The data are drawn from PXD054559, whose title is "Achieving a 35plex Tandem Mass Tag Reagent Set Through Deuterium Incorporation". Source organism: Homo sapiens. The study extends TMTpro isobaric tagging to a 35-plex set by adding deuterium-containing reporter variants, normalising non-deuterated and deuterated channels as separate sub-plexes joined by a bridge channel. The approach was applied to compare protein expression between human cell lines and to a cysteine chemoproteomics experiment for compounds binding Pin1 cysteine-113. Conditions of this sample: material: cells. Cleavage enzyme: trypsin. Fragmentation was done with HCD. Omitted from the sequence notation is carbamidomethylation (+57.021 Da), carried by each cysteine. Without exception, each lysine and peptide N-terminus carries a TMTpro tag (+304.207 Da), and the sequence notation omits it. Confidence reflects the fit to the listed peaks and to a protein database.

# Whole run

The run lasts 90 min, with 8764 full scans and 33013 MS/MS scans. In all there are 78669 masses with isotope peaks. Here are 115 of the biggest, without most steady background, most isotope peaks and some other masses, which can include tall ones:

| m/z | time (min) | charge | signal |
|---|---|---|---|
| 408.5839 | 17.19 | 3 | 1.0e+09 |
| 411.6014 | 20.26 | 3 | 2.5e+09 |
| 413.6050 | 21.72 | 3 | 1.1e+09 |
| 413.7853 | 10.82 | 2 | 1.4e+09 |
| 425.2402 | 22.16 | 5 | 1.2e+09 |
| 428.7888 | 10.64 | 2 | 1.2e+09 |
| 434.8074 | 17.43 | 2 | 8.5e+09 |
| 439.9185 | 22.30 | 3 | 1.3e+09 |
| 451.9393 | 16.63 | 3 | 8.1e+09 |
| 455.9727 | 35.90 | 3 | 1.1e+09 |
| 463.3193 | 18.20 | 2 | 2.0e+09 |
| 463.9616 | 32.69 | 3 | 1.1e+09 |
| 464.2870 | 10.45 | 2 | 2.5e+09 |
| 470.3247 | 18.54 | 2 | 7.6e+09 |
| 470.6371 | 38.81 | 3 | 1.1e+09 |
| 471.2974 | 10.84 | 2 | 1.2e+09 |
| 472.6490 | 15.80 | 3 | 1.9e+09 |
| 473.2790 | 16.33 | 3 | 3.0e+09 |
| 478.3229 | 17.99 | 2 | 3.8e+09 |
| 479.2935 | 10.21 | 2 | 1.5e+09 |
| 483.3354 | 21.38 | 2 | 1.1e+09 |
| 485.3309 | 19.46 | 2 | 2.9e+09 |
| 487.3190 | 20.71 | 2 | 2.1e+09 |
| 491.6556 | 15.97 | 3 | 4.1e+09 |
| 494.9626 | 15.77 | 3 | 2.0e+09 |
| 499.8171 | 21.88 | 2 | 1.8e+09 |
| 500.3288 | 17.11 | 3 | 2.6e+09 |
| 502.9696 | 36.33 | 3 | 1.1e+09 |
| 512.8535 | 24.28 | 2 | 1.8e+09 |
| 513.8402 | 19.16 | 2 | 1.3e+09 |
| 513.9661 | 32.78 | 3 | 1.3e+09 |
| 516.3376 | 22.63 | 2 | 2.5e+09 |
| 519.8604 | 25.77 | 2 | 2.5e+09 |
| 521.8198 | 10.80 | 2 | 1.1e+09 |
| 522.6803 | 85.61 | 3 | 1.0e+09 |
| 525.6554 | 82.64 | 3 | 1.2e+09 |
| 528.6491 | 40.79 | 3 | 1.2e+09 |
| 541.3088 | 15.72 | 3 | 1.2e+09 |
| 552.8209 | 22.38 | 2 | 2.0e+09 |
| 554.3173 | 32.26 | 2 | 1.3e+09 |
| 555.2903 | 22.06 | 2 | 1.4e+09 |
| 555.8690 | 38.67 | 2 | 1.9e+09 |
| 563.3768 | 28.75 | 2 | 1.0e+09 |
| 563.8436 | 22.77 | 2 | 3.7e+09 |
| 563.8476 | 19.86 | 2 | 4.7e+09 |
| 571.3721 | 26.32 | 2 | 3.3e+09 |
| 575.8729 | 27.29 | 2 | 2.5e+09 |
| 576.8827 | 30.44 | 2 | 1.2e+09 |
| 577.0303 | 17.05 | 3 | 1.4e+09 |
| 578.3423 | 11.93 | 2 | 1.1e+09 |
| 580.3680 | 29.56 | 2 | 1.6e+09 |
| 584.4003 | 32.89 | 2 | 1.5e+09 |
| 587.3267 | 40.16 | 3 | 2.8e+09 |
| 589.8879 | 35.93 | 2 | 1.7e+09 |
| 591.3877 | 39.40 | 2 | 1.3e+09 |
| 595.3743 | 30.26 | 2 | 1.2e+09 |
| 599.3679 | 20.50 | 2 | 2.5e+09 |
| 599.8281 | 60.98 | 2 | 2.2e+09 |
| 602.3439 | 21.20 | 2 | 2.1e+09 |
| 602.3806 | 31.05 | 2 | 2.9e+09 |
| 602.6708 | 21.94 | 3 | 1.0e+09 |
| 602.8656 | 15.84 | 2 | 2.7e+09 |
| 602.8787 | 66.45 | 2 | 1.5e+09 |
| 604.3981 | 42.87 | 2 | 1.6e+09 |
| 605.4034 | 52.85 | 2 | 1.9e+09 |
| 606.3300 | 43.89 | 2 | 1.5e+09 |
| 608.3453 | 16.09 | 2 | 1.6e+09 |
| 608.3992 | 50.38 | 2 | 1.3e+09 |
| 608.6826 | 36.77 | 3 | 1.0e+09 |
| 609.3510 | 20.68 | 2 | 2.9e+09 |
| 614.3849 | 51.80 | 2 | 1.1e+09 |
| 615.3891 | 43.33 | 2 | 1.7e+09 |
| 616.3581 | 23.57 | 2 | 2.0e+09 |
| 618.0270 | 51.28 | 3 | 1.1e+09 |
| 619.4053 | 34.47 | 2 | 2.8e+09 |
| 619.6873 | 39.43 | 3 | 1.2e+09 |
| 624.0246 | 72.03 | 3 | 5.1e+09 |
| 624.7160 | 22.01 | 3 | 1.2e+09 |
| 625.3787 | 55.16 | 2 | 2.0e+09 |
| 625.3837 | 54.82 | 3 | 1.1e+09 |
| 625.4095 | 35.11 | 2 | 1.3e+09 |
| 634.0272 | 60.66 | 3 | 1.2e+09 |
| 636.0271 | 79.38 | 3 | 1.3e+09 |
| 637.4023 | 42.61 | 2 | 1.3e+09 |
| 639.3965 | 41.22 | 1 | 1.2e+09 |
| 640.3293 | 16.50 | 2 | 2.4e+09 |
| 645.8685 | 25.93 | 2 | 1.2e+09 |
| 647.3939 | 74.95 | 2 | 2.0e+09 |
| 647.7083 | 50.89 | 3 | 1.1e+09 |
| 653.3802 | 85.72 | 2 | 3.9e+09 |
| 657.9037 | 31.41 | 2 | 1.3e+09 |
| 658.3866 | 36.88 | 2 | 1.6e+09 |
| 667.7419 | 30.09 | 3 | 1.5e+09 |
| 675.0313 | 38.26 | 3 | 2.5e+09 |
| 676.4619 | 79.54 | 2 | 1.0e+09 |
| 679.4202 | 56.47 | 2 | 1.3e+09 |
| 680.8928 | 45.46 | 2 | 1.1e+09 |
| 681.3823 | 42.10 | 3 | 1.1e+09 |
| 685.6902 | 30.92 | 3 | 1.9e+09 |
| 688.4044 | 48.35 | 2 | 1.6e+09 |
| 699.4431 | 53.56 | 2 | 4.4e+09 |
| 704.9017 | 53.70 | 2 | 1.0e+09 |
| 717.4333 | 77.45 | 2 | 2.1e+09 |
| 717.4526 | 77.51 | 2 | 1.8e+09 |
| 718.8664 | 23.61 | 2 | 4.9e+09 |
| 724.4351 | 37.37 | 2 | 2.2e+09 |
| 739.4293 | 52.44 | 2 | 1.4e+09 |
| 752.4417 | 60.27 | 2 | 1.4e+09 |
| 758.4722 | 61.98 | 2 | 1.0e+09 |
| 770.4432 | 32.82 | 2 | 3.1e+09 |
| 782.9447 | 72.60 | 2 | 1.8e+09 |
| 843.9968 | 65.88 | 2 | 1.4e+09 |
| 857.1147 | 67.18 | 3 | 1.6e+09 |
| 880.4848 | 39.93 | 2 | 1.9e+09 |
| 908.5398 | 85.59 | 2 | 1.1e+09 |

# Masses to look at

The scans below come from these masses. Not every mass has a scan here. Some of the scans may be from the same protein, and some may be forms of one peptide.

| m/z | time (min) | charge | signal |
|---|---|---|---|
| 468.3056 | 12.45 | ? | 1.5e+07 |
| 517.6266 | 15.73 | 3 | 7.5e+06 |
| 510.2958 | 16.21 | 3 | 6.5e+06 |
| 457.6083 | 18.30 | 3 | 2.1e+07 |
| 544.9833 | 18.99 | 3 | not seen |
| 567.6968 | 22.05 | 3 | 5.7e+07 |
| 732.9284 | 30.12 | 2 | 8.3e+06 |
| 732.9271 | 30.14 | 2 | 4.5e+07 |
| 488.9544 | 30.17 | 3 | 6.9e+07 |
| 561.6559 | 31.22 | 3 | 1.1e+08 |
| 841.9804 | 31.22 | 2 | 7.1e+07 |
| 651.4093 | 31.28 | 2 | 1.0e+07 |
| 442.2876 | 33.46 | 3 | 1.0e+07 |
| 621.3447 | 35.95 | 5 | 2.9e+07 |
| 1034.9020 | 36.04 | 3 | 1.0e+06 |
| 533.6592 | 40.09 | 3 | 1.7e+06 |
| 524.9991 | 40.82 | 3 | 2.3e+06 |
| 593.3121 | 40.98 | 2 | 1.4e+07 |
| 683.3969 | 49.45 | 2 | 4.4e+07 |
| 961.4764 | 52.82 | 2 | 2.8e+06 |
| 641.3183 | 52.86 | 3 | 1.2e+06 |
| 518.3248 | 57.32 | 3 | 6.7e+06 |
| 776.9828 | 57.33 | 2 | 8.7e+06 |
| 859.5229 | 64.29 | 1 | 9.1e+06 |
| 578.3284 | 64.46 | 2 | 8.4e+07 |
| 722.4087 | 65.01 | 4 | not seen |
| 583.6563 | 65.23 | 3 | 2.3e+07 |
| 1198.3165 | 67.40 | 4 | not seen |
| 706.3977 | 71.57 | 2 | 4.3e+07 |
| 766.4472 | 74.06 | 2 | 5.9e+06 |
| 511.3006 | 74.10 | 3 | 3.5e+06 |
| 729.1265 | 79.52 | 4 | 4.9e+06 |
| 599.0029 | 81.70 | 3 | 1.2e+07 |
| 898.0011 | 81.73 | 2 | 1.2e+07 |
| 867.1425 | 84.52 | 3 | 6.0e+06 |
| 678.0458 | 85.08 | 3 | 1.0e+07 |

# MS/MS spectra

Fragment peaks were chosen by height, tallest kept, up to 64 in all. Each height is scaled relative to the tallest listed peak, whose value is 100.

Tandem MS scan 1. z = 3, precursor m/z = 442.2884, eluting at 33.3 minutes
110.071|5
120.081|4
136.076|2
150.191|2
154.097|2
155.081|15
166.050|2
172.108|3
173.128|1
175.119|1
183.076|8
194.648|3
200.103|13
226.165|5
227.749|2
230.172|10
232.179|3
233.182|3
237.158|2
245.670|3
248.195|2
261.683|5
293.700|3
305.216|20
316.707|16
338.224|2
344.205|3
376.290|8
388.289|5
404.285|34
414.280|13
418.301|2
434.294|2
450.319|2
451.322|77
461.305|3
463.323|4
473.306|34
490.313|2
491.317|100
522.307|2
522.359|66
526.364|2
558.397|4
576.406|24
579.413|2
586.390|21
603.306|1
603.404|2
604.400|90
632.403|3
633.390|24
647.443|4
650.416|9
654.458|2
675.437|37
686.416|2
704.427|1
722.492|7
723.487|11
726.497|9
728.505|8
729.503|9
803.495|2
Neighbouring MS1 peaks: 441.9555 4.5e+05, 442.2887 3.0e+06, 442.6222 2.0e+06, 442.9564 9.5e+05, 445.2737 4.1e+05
Peptide call: VSLAQAK (0.98)
Identified fragments:
  451.322 y1 +K
  226.165 y1^2
  522.359 y2 +A
  261.683 y2^2
  650.416 y3 +Q
  404.285 b1 +V
  491.317 b2 +S
  604.400 b3 +L
  675.437 b4 +A
  803.495 b5 +Q
  434.294 y1-NH3
  632.403 y3-H2O
  633.390 y3-NH3
  704.427 y4-NH3
  473.306 b2-H2O
  586.390 b3-H2O
  376.290 a1
  463.323 a2
  576.406 a3
  647.443 a4
  172.108 int. AQ-CO
  200.103 int. AQ
  305.216 whole tag

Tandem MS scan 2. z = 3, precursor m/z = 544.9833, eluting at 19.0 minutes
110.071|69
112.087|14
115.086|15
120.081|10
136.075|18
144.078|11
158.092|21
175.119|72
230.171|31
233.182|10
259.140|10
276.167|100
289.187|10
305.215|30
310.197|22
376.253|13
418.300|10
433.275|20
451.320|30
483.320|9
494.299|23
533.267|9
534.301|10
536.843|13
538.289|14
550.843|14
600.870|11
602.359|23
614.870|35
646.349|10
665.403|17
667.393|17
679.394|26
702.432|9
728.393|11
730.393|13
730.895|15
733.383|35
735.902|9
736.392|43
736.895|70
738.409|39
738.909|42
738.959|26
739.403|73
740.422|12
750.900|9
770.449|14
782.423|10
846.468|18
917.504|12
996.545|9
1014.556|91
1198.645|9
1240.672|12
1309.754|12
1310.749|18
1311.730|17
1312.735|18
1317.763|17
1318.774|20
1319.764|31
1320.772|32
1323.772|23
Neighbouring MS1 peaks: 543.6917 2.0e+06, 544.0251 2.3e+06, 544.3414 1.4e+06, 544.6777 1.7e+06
Peptide call: ASRPALSLQETR (0.99)
Identified fragments:
  175.119 y1 +R
  276.167 y2 +T
  533.267 y4 +QE
  646.349 y5 +L
  733.383 y6 +S
  846.468 y7 +L
  917.504 y8 +A
  1014.556 y9 +P
  376.253 b1 +A
  310.197 b3^2 +SR
  494.299 b7^2
  550.843 b8^2 +L
  614.870 b9^2 +Q
  679.394 b10^2 +E
  158.092 y1-NH3
  259.140 y2-NH3
  996.545 y9-H2O
  1240.672 y11-NH3
  602.359 b3-NH3
  770.449 b5-NH3
  112.087 imm R-NH3
  305.215 whole tag

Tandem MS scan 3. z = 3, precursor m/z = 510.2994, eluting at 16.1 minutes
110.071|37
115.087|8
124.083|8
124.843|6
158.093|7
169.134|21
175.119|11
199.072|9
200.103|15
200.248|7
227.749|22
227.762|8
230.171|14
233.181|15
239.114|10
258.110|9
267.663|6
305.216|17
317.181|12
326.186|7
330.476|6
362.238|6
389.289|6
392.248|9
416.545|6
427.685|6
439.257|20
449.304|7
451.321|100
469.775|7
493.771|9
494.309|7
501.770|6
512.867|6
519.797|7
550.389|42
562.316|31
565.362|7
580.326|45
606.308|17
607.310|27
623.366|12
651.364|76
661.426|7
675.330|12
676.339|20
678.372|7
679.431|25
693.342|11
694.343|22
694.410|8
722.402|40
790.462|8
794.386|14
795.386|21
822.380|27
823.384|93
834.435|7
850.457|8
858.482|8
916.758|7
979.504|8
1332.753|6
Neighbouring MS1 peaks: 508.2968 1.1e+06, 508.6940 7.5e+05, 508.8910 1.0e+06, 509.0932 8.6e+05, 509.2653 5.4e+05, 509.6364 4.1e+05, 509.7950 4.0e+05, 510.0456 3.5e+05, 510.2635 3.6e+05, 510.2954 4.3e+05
Peptide call: SSTAAQEVK (0.99)
Identified fragments:
  451.321 y1 +K
  550.389 y2 +V
  679.431 y3 +E
  392.248 b1 +S
  580.326 b3 +ST
  651.364 b4 +A
  722.402 b5 +A
  850.457 b6 +Q
  979.504 b7 +E
  661.426 y3-H2O
  790.462 y4-NH3
  562.316 b3-H2O
  623.366 a4
  694.410 a5
  305.216 whole tag

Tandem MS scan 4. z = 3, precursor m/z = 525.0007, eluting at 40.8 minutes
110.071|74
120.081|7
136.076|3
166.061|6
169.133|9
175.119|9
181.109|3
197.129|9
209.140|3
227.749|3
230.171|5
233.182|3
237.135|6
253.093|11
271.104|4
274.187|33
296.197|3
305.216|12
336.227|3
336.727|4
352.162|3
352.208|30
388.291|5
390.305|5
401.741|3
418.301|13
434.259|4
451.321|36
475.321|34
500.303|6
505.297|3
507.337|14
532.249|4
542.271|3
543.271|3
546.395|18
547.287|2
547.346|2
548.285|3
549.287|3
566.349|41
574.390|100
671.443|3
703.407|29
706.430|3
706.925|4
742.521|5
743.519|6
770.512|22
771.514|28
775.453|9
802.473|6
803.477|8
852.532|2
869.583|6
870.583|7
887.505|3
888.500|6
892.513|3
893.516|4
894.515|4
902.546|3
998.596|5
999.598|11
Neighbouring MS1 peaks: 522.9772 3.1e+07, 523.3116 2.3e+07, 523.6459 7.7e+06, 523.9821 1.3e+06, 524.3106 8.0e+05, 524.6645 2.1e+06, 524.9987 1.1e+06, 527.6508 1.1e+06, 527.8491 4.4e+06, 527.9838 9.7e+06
Peptide call: LGVPVVHDK as its M+1 isotope (0.99)
Identified fragments:
  451.321 y1 +K
  566.349 y2 +D
  703.407 y3 +H
  352.208 y3^2
  802.473 y4 +V
  401.741 y4^2
  998.596 y6 +PV
  418.301 b1 +L
  475.321 b2 +G
  574.390 b3 +V
  671.443 b4 +P
  770.512 b5 +V
  869.583 b6 +V
  390.305 a1
  546.395 a3
  742.521 a5
  169.133 int. VP-CO
  197.129 int. VP
  209.140 int. VH-CO
  237.135 int. VH
  253.093 int. HD
  296.197 int. VPV
  352.162 int. VHD
  548.285 int. PVVHD
  110.071 imm H
  305.216 whole tag
  549.287 int. PVVHD 13C
  743.519 a5 13C
  771.514 b5 13C
  803.477 y4 13C
  870.583 b6 13C
  999.598 y6 13C

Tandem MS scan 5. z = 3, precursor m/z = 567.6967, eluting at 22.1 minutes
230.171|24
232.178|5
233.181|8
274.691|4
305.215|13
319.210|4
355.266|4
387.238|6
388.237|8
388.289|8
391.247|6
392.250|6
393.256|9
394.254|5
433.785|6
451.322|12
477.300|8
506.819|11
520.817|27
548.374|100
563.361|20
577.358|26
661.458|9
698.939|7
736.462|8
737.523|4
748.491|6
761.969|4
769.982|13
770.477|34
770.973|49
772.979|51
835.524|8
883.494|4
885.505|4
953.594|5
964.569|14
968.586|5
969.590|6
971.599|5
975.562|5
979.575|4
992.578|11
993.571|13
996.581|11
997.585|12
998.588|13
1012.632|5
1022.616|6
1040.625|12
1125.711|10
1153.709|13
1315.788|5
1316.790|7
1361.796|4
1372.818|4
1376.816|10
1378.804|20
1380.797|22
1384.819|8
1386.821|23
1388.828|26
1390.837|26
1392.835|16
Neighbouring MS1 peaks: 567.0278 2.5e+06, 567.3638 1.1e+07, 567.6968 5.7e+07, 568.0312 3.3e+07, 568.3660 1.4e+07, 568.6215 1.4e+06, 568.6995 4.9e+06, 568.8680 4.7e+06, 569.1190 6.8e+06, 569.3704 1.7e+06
Peptide call: KESSLPK (0.99)
Identified fragments:
  451.322 y1 +K
  548.374 y2 +P
  274.691 y2^2
  661.458 y3 +L
  748.491 y4 +S
  835.524 y5 +S
  964.569 y6 +E
  737.523 b1 +K
  433.785 b2^2 +E
  953.594 b3 +S
  477.300 b3^2
  1040.625 b4 +S
  520.817 b4^2
  1153.709 b5 +L
  577.358 b5^2
  1022.616 b4-H2O
  1012.632 a4
  1125.711 a5
  305.215 whole tag

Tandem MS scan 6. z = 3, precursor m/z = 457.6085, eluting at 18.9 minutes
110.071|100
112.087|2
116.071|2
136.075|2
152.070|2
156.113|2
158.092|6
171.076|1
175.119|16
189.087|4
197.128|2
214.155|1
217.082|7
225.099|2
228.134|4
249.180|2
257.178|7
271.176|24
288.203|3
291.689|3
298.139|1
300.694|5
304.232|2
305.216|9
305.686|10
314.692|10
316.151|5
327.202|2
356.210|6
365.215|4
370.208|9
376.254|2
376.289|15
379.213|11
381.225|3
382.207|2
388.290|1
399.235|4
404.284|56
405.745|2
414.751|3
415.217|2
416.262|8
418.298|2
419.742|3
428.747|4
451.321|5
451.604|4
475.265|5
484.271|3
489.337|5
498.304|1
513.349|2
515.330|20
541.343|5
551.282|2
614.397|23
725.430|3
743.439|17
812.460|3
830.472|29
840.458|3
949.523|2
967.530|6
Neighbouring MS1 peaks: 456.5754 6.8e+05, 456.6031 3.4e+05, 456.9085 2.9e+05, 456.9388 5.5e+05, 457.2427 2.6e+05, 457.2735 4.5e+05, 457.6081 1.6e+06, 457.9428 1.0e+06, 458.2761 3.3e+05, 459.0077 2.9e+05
Peptide call: VHSEVVQIR (0.99)
Identified fragments:
  175.119 y1 +R
  288.203 y2 +I
  416.262 y3 +Q
  515.330 y4 +V
  614.397 y5 +V
  743.439 y6 +E
  830.472 y7 +S
  967.530 y8 +H
  484.271 y8^2
  404.284 b1 +V
  541.343 b2 +H
  271.176 b2^2
  314.692 b3^2 +S
  379.213 b4^2 +E
  428.747 b5^2 +V
  158.092 y1-NH3
  399.235 y3-NH3
  498.304 y4-NH3
  725.430 y6-H2O
  812.460 y7-H2O
  949.523 y8-H2O
  475.265 y8-H2O^2
  305.686 b3-H2O^2
  370.208 b4-H2O^2
  419.742 b5-H2O^2
  376.289 a1
  513.349 a2
  451.604 precursor-H2O^3
  189.087 int. SE-CO
  217.082 int. SE
  225.099 int. HS
  228.134 int. VQ
  298.139 int. SEV-H2O
  316.151 int. SEV
  327.202 int. VVQ
  415.217 int. SEVV
  110.071 imm H
  112.087 imm R-NH3
  305.216 whole tag

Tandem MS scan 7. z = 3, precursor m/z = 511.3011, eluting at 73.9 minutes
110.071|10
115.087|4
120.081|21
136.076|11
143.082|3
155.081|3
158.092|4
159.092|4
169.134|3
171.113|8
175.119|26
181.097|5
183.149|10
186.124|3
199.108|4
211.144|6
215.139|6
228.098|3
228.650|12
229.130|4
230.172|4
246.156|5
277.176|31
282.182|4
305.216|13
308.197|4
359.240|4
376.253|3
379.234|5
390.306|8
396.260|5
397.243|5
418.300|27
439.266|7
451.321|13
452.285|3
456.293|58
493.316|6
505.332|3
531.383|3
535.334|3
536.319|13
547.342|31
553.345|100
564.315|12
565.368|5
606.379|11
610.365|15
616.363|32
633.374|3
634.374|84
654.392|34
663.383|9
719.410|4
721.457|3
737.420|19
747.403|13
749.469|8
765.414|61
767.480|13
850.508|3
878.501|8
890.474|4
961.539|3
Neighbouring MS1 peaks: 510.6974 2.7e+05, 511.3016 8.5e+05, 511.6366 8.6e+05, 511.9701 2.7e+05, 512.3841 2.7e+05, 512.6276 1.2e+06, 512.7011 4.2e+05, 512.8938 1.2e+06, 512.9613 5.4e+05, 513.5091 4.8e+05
Peptide call: LESMLTPPIAR (0.99)
Identified fragments:
  175.119 y1 +R
  246.156 y2 +A
  359.240 y3 +I
  456.293 y4 +P
  228.650 y4^2
  553.345 y5 +P
  277.176 y5^2
  654.392 y6 +T
  767.480 y7 +L
  418.300 b1 +L
  547.342 b2 +E
  634.374 b3 +S
  765.414 b4 +M
  878.501 b5 +L
  158.092 y1-NH3
  229.130 y2-NH3
  439.266 y4-NH3
  536.319 y5-NH3
  749.469 y7-H2O
  616.363 b3-H2O
  747.403 b4-H2O
  961.539 b6-H2O
  390.306 a1
  606.379 a3
  737.420 a4
  850.508 a5
  171.113 int. TP-CO
  181.097 int. TP-H2O
  183.149 int. PI-CO
  199.108 int. TP
  211.144 int. PI
  215.139 int. LT
  282.182 int. PIA
  308.197 int. PPI
  379.234 int. PPIA
  305.216 whole tag

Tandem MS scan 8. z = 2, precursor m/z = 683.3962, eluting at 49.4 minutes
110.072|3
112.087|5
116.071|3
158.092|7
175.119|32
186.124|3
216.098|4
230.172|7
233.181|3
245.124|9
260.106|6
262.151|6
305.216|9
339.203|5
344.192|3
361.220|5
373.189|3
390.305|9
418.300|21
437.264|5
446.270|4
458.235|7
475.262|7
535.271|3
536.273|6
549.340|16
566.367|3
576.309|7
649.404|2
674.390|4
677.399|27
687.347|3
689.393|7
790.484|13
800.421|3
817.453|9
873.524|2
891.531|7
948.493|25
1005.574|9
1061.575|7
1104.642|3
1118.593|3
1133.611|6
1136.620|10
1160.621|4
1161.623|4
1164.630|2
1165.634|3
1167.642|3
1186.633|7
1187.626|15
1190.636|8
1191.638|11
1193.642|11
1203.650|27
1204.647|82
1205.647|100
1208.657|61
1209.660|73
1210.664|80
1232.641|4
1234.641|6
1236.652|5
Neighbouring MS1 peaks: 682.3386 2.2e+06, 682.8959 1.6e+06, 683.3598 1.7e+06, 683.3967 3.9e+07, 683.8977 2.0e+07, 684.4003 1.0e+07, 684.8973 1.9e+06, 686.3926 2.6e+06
Peptide call: LMQLTNVSR (0.99)
Identified fragments:
  175.119 y1 +R
  262.151 y2 +S
  361.220 y3 +V
  475.262 y4 +N
  576.309 y5 +T
  689.393 y6 +L
  817.453 y7 +Q
  948.493 y8 +M
  418.300 b1 +L
  549.340 b2 +M
  677.399 b3 +Q
  790.484 b4 +L
  891.531 b5 +T
  1005.574 b6 +N
  1104.642 b7 +V
  158.092 y1-NH3
  245.124 y2-NH3
  344.192 y3-NH3
  458.235 y4-NH3
  800.421 y7-NH3
  873.524 b5-H2O
  390.305 a1
  649.404 a3
  674.390 precursor-H2O^2
  373.189 int. MQL
  112.087 imm R-NH3
  305.216 whole tag

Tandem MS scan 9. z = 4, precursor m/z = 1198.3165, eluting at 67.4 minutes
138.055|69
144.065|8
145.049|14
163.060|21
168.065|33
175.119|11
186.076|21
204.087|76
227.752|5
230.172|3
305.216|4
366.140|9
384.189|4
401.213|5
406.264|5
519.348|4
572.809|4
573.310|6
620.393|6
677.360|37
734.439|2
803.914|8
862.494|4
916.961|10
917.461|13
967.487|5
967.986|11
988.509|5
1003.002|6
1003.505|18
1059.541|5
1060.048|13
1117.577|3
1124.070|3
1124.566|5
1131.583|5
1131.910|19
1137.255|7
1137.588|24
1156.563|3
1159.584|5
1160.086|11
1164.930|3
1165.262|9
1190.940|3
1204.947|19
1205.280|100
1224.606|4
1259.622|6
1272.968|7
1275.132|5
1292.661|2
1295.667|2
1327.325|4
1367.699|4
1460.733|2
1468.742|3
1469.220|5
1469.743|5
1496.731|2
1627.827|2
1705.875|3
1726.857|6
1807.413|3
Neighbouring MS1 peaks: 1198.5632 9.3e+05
Peptide call: TLTNQTEAELATPEGIYERPVDYLPER with an N-glycan of about 1378 Da, composition not settled, taking the precursor as the M+2 isotope peak (0.90)
Identified fragments:
  175.119 y1 +R
  401.213 y3 +PE
  677.360 y5 +YL
  988.509 y8 +PVD
  572.809 y9^2 +R
  803.914 y13^2
  916.961 y15^2 +PE
  967.487 y16^2 +T
  1003.002 y17^2 +A
  1059.541 y18^2 +L
  1124.070 y19^2 +E
  1159.584 y20^2 +A
  406.264 b1 +T
  519.348 b2 +L
  620.393 b3 +T
  734.439 b4 +N
  862.494 b5 +Q
  1292.661 b9
  384.189 y3-NH3
  138.055 HexNAc fragment oxonium
  144.065 HexNAc fragment oxonium
  168.065 HexNAc-2H2O oxonium
  186.076 HexNAc-H2O oxonium
  204.087 HexNAc oxonium
  366.140 HexHexNAc oxonium
  1137.255 Y0^3
  1204.947 Y1^3
  305.216 whole tag
  573.310 y9^2 13C
  917.461 y15^2 13C
  967.986 y16^2 13C
  1060.048 y18^2 13C
  1124.566 y19^2 13C
  1137.588 Y0^3 13C
  1160.086 y20^2 13C

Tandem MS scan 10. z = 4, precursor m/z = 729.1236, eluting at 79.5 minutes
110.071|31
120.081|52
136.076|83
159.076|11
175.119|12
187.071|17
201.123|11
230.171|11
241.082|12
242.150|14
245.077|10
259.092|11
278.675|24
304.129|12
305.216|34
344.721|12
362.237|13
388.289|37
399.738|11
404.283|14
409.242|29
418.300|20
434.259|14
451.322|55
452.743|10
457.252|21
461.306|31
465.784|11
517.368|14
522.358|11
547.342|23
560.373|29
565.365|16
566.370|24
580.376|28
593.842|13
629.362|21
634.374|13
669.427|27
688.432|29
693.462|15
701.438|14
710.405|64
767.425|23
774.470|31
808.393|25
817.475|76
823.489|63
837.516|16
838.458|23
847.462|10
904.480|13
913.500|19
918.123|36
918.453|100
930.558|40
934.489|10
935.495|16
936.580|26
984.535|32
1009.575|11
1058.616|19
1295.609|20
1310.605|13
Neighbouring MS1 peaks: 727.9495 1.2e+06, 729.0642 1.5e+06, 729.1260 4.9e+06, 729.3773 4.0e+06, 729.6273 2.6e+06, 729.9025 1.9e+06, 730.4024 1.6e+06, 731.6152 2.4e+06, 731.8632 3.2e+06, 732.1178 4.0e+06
Peptide call: ELYLLMEEEEINAQHSDNK (0.99)
Identified fragments:
  451.322 y1 +K
  565.365 y2 +N
  767.425 y4 +SD
  904.480 y5 +H
  452.743 y5^2
  434.259 b1 +E
  547.342 b2 +L
  710.405 b3 +Y
  823.489 b4 +L
  936.580 b5 +L
  110.071 imm H
  136.076 imm Y
  305.216 whole tag

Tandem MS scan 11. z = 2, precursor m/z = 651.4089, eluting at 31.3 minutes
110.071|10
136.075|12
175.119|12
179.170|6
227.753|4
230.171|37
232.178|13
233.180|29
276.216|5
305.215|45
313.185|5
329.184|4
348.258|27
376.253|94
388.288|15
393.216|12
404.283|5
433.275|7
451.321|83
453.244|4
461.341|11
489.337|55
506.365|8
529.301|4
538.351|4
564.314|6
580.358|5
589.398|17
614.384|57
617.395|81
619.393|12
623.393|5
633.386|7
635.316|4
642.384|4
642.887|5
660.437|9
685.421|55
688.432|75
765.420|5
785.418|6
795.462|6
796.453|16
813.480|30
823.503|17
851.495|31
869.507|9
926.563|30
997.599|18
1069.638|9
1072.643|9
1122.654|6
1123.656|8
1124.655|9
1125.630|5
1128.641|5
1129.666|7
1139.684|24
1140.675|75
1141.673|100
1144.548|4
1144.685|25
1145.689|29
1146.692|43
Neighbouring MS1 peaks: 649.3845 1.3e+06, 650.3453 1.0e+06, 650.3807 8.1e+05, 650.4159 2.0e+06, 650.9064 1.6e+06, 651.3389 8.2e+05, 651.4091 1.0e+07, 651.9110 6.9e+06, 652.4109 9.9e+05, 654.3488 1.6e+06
Peptide call: no confident match

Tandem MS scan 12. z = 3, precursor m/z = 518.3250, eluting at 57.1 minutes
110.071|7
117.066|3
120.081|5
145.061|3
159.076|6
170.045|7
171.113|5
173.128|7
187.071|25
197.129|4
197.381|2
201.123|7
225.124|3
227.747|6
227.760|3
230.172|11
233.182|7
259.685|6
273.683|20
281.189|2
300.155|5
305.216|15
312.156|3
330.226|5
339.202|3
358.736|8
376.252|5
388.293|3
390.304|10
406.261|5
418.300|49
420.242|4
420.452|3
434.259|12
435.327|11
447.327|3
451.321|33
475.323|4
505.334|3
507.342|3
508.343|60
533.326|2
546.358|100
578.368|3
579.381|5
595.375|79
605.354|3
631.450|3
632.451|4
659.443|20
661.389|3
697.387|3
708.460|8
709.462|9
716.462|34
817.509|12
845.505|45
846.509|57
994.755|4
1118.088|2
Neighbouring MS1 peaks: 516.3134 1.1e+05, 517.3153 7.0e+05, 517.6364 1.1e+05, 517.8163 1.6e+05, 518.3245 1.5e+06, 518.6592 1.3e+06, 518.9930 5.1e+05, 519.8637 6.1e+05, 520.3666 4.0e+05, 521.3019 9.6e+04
Peptide call: LQIGELSGK (0.99)
Identified fragments:
  451.321 y1 +K
  508.343 y2 +G
  595.375 y3 +S
  708.460 y4 +L
  418.300 b1 +L
  546.358 b2 +Q
  659.443 b3 +I
  716.462 b4 +G
  845.505 b5 +E
  390.304 a1
  631.450 a3
  817.509 a5
  117.066 int. SG-CO
  145.061 int. SG
  159.076 int. GE-CO
  171.113 int. IG
  173.128 int. LS-CO
  187.071 int. GE
  201.123 int. LS
  300.155 int. IGE
  305.216 whole tag

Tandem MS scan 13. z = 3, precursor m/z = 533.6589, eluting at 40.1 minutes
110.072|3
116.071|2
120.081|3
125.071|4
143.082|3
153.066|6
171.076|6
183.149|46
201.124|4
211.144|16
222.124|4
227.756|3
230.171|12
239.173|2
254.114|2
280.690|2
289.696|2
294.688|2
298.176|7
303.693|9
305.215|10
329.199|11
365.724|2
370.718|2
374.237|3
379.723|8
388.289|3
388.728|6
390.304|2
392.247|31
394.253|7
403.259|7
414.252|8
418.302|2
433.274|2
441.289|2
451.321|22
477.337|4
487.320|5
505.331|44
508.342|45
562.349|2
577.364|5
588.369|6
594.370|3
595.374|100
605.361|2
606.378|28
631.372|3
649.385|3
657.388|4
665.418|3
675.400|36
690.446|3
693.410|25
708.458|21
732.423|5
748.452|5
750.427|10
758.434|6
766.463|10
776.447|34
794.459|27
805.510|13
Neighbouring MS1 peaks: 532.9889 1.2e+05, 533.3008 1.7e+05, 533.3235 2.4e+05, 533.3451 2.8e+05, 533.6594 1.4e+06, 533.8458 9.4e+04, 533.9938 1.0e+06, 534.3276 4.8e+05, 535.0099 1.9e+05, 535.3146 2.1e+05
Peptide call: SITSTPLSGK (0.99)
Identified fragments:
  451.321 y1 +K
  508.342 y2 +G
  595.374 y3 +S
  708.458 y4 +L
  805.510 y5 +P
  403.259 y5^2
  392.247 b1 +S
  505.331 b2 +I
  606.378 b3 +T
  693.410 b4 +S
  794.459 b5 +T
  577.364 y3-H2O
  690.446 y4-H2O
  394.253 y5-H2O^2
  487.320 b2-H2O
  588.369 b3-H2O
  675.400 b4-H2O
  776.447 b5-H2O
  477.337 a2
  665.418 a4
  766.463 a5
  183.149 int. PL-CO
  201.124 int. LS
  211.144 int. PL
  298.176 int. PLS
  305.215 whole tag

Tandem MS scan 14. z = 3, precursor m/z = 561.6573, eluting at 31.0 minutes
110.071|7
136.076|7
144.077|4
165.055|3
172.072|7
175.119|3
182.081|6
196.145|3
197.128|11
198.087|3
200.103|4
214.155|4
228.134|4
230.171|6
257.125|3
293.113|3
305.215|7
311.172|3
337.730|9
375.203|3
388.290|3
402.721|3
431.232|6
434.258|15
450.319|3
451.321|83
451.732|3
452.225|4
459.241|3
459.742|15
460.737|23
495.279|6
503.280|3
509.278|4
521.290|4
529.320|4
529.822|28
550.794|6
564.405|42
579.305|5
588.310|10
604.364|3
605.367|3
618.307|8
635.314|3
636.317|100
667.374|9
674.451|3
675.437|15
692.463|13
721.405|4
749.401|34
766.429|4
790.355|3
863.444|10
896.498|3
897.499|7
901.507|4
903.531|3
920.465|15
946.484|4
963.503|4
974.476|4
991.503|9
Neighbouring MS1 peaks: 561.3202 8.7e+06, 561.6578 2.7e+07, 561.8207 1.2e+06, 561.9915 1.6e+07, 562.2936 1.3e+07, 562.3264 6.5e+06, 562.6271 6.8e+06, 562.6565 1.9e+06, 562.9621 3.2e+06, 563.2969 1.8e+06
Peptide call: ESDLNGAQIK (0.99)
Identified fragments:
  451.321 y1 +K
  564.405 y2 +I
  692.463 y3 +Q
  434.258 b1 +E
  521.290 b2 +S
  636.317 b3 +D
  749.401 b4 +L
  863.444 b5 +N
  920.465 b6 +G
  991.503 b7 +A
  674.451 y3-H2O
  675.437 y3-NH3
  503.280 b2-H2O
  618.307 b3-H2O
  974.476 b7-NH3
  721.405 a4
  963.503 a7
  144.077 int. NG-CO
  172.072 int. NG
  200.103 int. AQ
  228.134 int. LN
  257.125 int. GAQ
  305.215 whole tag

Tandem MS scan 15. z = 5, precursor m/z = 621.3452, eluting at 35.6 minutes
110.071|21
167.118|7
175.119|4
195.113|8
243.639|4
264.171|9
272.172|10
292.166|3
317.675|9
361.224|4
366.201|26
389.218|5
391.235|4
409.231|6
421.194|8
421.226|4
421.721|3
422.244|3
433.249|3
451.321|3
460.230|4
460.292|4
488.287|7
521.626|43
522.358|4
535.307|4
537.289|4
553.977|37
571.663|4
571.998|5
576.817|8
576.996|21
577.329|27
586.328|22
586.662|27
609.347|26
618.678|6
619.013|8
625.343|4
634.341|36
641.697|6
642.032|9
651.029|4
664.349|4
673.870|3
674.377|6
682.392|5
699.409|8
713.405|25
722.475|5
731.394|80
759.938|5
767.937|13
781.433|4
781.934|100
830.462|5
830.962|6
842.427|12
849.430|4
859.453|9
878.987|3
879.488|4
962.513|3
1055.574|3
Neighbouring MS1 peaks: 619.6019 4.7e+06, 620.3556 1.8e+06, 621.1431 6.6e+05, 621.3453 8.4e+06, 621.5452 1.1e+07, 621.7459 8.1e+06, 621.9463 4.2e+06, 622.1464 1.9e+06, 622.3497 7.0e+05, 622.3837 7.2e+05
Peptide call: TEEQGIPRPLHPPPPPPVQPPQHPR (0.99)
Identified fragments:
  175.119 y1 +R
  272.172 y2 +P
  409.231 y3 +H
  537.289 y4 +Q
  634.341 y5 +P
  317.675 y5^2
  731.394 y6 +P
  366.201 y6^2
  859.453 y7 +Q
  1055.574 y9 +PV
  576.817 y10^2 +P
  625.343 y11^2 +P
  673.870 y12^2 +P
  535.307 b2 +TE
  664.349 b3 +E
  849.430 b5 +QG
  962.513 b6 +I
  713.405 b10^2
  781.934 b11^2 +H
  521.626 b11^3
  830.462 b12^2 +P
  553.977 b12^3
  878.987 b13^2 +P
  586.328 b13^3
  618.678 b14^3 +P
  651.029 b15^3 +P
  842.427 y7-NH3
  421.721 y7-NH3^2
  167.118 int. PP-CO
  195.113 int. PP
  292.166 int. PPP
  389.218 int. PPPP
  391.235 int. PPPV
  460.230 int. PPQH
  488.287 int. PPPPV
  110.071 imm H
  586.662 b13^3 13C
  619.013 b14^3 13C
  830.962 b12^2 13C
  879.488 b13^2 13C

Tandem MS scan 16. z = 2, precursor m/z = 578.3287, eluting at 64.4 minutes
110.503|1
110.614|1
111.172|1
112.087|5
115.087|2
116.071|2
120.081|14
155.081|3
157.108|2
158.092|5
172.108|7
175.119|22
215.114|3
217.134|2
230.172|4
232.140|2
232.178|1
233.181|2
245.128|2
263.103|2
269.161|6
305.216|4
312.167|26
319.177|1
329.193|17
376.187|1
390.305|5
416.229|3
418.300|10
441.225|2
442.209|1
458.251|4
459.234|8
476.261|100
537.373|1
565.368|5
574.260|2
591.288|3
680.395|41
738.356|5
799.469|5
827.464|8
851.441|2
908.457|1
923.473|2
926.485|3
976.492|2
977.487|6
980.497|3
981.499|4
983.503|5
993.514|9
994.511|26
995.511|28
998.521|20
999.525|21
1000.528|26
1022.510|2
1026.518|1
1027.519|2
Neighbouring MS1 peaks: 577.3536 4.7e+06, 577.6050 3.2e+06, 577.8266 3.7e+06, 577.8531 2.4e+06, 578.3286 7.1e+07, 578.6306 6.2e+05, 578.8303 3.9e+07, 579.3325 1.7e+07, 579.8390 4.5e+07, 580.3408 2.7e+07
Peptide call: LFDFPGR (0.99)
Identified fragments:
  175.119 y1 +R
  232.140 y2 +G
  329.193 y3 +P
  476.261 y4 +F
  591.288 y5 +D
  738.356 y6 +F
  418.300 b1 +L
  565.368 b2 +F
  680.395 b3 +D
  827.464 b4 +F
  157.108 y1-H2O
  158.092 y1-NH3
  215.114 y2-NH3
  312.167 y3-NH3
  458.251 y4-H2O
  459.234 y4-NH3
  574.260 y5-NH3
  390.305 a1
  537.373 a2
  799.469 a4
  155.081 int. PG
  217.134 int. FP-CO
  245.128 int. FP
  263.103 int. FD
  112.087 imm R-NH3
  120.081 imm F
  305.216 whole tag

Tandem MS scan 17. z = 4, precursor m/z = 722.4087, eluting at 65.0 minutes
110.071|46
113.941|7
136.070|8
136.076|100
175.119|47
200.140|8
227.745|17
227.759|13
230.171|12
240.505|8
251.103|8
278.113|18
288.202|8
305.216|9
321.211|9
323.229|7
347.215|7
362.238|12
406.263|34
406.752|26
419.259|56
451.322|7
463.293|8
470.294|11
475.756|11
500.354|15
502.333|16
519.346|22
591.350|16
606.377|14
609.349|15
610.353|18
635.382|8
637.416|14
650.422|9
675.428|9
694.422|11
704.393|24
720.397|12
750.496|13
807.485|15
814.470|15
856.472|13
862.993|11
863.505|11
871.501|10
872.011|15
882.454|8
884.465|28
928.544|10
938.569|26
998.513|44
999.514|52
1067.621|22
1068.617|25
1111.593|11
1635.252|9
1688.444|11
Peptide call: none found

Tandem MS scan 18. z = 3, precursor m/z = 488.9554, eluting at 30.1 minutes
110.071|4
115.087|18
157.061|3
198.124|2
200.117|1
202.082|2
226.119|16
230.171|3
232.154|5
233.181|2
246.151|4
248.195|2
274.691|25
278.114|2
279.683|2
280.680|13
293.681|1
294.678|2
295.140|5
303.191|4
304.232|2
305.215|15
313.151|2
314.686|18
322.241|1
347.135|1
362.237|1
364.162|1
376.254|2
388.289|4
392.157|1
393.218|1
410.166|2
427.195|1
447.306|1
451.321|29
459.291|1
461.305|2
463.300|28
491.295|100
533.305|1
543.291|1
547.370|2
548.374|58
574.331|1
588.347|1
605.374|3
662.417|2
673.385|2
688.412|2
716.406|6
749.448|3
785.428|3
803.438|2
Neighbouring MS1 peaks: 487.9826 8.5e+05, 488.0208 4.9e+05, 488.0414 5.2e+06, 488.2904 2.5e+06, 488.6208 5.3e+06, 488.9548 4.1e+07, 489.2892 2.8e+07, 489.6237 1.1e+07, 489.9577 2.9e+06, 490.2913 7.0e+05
Peptide call: WPQSNPK (0.99)
Identified fragments:
  451.321 y1 +K
  548.374 y2 +P
  274.691 y2^2
  662.417 y3 +N
  749.448 y4 +S
  491.295 b1 +W
  588.347 b2 +P
  716.406 b3 +Q
  803.438 b4 +S
  785.428 b4-H2O
  463.300 a1
  688.412 a3
  198.124 int. PQ-CO
  202.082 int. SN
  226.119 int. PQ
  295.140 int. PQS-H2O
  313.151 int. PQS
  427.195 int. PQSN
  305.215 whole tag

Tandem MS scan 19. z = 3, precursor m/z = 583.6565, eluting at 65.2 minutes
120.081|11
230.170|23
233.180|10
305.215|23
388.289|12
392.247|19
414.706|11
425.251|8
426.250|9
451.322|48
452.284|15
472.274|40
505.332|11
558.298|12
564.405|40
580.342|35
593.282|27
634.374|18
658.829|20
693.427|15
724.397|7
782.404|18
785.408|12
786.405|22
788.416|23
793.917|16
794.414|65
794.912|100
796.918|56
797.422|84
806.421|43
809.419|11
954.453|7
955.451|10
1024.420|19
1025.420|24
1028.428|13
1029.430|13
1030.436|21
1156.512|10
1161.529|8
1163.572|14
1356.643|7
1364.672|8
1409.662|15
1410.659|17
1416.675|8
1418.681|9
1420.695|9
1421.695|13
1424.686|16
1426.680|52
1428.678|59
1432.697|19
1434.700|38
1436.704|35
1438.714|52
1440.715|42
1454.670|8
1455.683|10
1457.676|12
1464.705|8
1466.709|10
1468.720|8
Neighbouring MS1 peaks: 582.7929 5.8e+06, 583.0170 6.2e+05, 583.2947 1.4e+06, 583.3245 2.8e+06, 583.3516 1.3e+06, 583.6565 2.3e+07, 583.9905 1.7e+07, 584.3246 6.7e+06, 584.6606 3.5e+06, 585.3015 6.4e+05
Peptide call: SLEGDLEDLK with a sodium ion in place of a proton (+21.982 Da); the site is not settled (0.90)
Identified fragments:
  451.322 y1 +K
  564.405 y2 +L
  472.274 y5^2 +LE[Cation:Na]D
  558.298 y7^2 +GD
  392.247 b1 +S
  505.332 b2 +L
  634.374 b3 +E
  806.421 b5 +GD
  788.416 b5-H2O
  305.215 whole tag

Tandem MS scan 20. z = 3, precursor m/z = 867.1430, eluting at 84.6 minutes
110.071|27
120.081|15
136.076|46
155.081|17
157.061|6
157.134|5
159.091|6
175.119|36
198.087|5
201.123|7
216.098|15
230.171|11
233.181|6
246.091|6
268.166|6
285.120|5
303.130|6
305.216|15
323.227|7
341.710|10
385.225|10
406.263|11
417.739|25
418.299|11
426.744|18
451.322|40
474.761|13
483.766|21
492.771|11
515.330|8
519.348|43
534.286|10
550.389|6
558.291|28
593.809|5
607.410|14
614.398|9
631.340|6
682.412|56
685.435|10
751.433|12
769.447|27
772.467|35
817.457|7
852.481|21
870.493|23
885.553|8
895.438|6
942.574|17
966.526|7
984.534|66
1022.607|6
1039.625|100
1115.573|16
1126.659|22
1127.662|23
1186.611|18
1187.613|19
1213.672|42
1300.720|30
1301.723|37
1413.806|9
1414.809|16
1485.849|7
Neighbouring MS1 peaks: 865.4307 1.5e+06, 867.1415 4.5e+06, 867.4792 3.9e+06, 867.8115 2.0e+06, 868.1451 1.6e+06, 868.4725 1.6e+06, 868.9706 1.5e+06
Peptide call: TLYSTNMALSSSPGISAVQLVR (0.99)
Identified fragments:
  175.119 y1 +R
  515.330 y4 +QLV
  614.398 y5 +V
  685.435 y6 +A
  772.467 y7 +S
  885.553 y8 +I
  942.574 y9 +G
  1039.625 y10 +P
  1126.659 y11 +S
  1300.720 y13 +SS
  1413.806 y14 +L
  406.263 b1 +T
  519.348 b2 +L
  682.412 b3 +Y
  769.447 b4 +S
  870.493 b5 +T
  984.534 b6 +N
  1115.573 b7 +M
  1186.611 b8 +A
  1022.607 y10-NH3
  751.433 b4-H2O
  852.481 b5-H2O
  966.526 b6-H2O
  155.081 int. PG
  198.087 int. TN-H2O
  201.123 int. LS
  216.098 int. TN
  246.091 int. NM
  268.166 int. PGI
  285.120 int. STN-H2O
  303.130 int. STN
  136.076 imm Y
  305.216 whole tag
  1127.662 y11 13C
  1187.613 b8 13C
  1301.723 y13 13C

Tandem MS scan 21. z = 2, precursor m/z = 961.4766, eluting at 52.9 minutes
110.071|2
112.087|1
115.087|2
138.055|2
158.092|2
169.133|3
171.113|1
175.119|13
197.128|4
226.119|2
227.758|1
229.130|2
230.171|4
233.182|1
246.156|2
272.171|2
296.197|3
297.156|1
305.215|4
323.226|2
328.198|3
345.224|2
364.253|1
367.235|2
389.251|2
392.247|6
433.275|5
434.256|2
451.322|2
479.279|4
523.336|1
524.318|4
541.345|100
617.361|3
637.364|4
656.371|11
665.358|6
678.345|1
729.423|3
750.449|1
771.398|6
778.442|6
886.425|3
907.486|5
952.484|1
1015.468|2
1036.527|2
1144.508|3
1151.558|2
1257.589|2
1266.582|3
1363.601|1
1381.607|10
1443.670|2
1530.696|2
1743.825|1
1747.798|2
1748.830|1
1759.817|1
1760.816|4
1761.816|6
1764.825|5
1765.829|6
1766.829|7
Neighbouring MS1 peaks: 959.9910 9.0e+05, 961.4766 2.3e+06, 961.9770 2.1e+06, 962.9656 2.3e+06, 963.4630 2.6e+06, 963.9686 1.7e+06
Peptide call: SSWLEEDDDPVVAR (0.99)
Identified fragments:
  175.119 y1 +R
  246.156 y2 +A
  345.224 y3 +V
  541.345 y5 +PV
  656.371 y6 +D
  771.398 y7 +D
  886.425 y8 +D
  1015.468 y9 +E
  1144.508 y10 +E
  1257.589 y11 +L
  1443.670 y12 +W
  1530.696 y13 +S
  392.247 b1 +S
  479.279 b2 +S
  665.358 b3 +W
  778.442 b4 +L
  907.486 b5 +E
  1036.527 b6 +E
  1151.558 b7 +D
  1266.582 b8 +D
  1381.607 b9 +D
  158.092 y1-NH3
  229.130 y2-NH3
  328.198 y3-NH3
  524.318 y5-NH3
  1363.601 b9-H2O
  364.253 a1
  637.364 a3
  750.449 a4
  169.133 int. PV-CO
  171.113 int. VA
  197.128 int. PV
  296.197 int. PVV
  367.235 int. PVVA
  112.087 imm R-NH3
  305.215 whole tag

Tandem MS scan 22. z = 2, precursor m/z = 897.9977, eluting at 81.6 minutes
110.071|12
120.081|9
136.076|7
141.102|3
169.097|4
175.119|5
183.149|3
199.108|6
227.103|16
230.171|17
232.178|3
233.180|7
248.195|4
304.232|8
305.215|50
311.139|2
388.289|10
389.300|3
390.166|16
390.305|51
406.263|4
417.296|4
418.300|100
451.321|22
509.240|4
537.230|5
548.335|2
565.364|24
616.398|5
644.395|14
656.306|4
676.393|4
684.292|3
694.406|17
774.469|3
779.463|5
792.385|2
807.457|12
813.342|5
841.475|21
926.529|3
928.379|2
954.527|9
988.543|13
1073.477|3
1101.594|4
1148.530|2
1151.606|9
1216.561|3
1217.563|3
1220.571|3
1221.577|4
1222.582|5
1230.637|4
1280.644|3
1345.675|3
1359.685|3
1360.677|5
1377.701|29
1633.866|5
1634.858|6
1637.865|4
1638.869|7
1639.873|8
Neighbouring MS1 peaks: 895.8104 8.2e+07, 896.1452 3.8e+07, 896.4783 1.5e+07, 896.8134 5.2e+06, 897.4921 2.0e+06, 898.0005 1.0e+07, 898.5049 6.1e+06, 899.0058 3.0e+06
Peptide call: LPEYFFENK (0.99)
Identified fragments:
  451.321 y1 +K
  565.364 y2 +N
  694.406 y3 +E
  841.475 y4 +F
  988.543 y5 +F
  1151.606 y6 +Y
  1280.644 y7 +E
  1377.701 y8 +P
  418.300 b1 +L
  644.395 b3 +PE
  807.457 b4 +Y
  954.527 b5 +F
  1101.594 b6 +F
  1230.637 b7 +E
  548.335 y2-NH3
  676.393 y3-H2O
  1359.685 y8-H2O
  1360.677 y8-NH3
  390.305 a1
  616.398 a3
  779.463 a4
  926.529 a5
  199.108 int. PE-CO
  227.103 int. PE
  311.139 int. YF
  390.166 int. PEY
  813.342 int. PEYFFE
  120.081 imm F
  136.076 imm Y
  305.215 whole tag

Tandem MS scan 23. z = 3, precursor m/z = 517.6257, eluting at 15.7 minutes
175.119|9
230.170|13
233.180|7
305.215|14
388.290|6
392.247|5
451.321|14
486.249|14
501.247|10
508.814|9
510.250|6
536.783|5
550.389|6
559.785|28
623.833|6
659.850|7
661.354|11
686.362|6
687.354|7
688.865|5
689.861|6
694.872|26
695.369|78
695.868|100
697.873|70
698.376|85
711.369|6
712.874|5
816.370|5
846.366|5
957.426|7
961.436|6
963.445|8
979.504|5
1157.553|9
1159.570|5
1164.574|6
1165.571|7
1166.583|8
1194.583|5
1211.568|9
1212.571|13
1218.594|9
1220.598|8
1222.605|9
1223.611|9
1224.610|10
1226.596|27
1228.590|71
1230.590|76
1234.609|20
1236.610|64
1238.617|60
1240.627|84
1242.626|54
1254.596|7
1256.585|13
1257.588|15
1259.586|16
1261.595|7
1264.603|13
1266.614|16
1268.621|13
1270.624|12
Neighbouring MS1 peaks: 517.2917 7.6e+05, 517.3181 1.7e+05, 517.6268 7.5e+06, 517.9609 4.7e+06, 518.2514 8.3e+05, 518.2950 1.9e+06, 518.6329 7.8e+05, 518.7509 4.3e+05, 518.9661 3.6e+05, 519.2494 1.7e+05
Peptide call: no confident match

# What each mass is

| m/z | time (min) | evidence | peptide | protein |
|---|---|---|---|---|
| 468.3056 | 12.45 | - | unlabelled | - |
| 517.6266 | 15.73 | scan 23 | unlabelled | - |
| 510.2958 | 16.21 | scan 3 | SSTAAQEVK | RCC2 |
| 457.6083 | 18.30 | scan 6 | VHSEVVQIR | RAI14 |
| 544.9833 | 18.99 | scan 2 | ASRPALSLQETR | MAP3K2 |
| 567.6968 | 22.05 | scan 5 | KESSLPK | ACIN1 |
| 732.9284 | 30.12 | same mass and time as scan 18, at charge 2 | WPQSNPK | ACIN1 |
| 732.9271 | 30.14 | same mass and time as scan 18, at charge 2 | WPQSNPK | ACIN1 |
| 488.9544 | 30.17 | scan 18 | WPQSNPK | ACIN1 |
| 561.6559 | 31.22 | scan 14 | ESDLNGAQIK | LMNB1 |
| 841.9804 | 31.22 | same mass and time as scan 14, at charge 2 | ESDLNGAQIK | LMNB1 |
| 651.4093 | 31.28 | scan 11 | unlabelled | - |
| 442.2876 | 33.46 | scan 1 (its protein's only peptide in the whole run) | VSLAQAK | WASHC1 (or a close relative) (rests on one peptide) |
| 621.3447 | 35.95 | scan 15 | TEEQGIPRPLHPPPPPPVQPPQHPR | ACIN1 |
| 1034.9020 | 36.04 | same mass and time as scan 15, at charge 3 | TEEQGIPRPLHPPPPPPVQPPQHPR | ACIN1 |
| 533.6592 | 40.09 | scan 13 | SITSTPLSGK | RAI14 |
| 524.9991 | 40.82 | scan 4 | LGVPVVHDK as its M+1 isotope | MTCL2 |
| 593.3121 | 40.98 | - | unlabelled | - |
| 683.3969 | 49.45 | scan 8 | LMQLTNVSR | RAI14 |
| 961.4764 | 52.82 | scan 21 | SSWLEEDDDPVVAR | P4HA2 |
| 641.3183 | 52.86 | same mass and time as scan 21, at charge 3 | SSWLEEDDDPVVAR | P4HA2 |
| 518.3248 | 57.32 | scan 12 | LQIGELSGK | MTCL2 |
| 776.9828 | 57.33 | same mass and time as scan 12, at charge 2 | LQIGELSGK | MTCL2 |
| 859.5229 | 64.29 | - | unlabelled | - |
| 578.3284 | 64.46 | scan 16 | LFDFPGR | RCC2 |
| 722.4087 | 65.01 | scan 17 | unlabelled | - |
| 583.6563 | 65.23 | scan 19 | SLEGDLEDLK + a sodium ion in place of a proton (+21.982 Da) (site open) | LMNB1 |
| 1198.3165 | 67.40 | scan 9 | TLTNQTEAELATPEGIYERPVDYLPER plus an N-glycan near 1378 Da; its composition is open, taking the precursor as the M+2 isotope peak | P4HA2 |
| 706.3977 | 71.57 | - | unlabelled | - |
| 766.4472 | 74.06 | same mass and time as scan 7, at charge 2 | LESMLTPPIAR | FANCD2 |
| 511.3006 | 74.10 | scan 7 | LESMLTPPIAR | FANCD2 |
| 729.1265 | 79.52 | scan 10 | ELYLLMEEEEINAQHSDNK | MTCL2 |
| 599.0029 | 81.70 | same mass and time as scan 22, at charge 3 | LPEYFFENK | FANCD2 |
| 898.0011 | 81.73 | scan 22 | LPEYFFENK | FANCD2 |
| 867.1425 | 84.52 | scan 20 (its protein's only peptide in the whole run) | TLYSTNMALSSSPGISAVQLVR | EPC2 (rests on one peptide) |
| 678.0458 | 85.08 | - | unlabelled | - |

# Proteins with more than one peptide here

- Scans 3 and 16: 2 peptides of Protein RCC2 (RCC2, Q9P258). These scans cover residues 378-384 and 471-479 of its 522 residues.
- Scans 4, 10 and 12: 3 peptides of Microtubule cross-linking factor 2 (MTCL2, O94964). These scans cover residues 578-586, 944-962 and 1262-1270 of its 1661 residues.
- Scans 5, 15 and 18: 3 peptides of Apoptotic chromatin condensation inducer in the nucleus (ACIN1, Q9UKV3). These scans cover residues 812-818, 1074-1080 and 1108-1132 of its 1341 residues.
- Scans 6, 8 and 13: 3 peptides of Ankycorbin (RAI14, Q9P0K7). These scans cover residues 293-302, 684-692 and 817-825 of its 980 residues.
- Scans 7 and 22: 2 peptides of Fanconi anemia group D2 protein (FANCD2, Q9BXW9). These scans cover residues 157-165 and 976-986 of its 1451 residues.
- Scans 9 and 21: 2 peptides of Prolyl 4-hydroxylase subunit alpha-2 (P4HA2, O15460). These scans cover residues 261-287 and 384-397 of its 535 residues.
- Scans 14 and 19: 2 peptides of Lamin-B1 (LMNB1, P20700). These scans cover residues 125-134 and 158-167 of its 586 residues.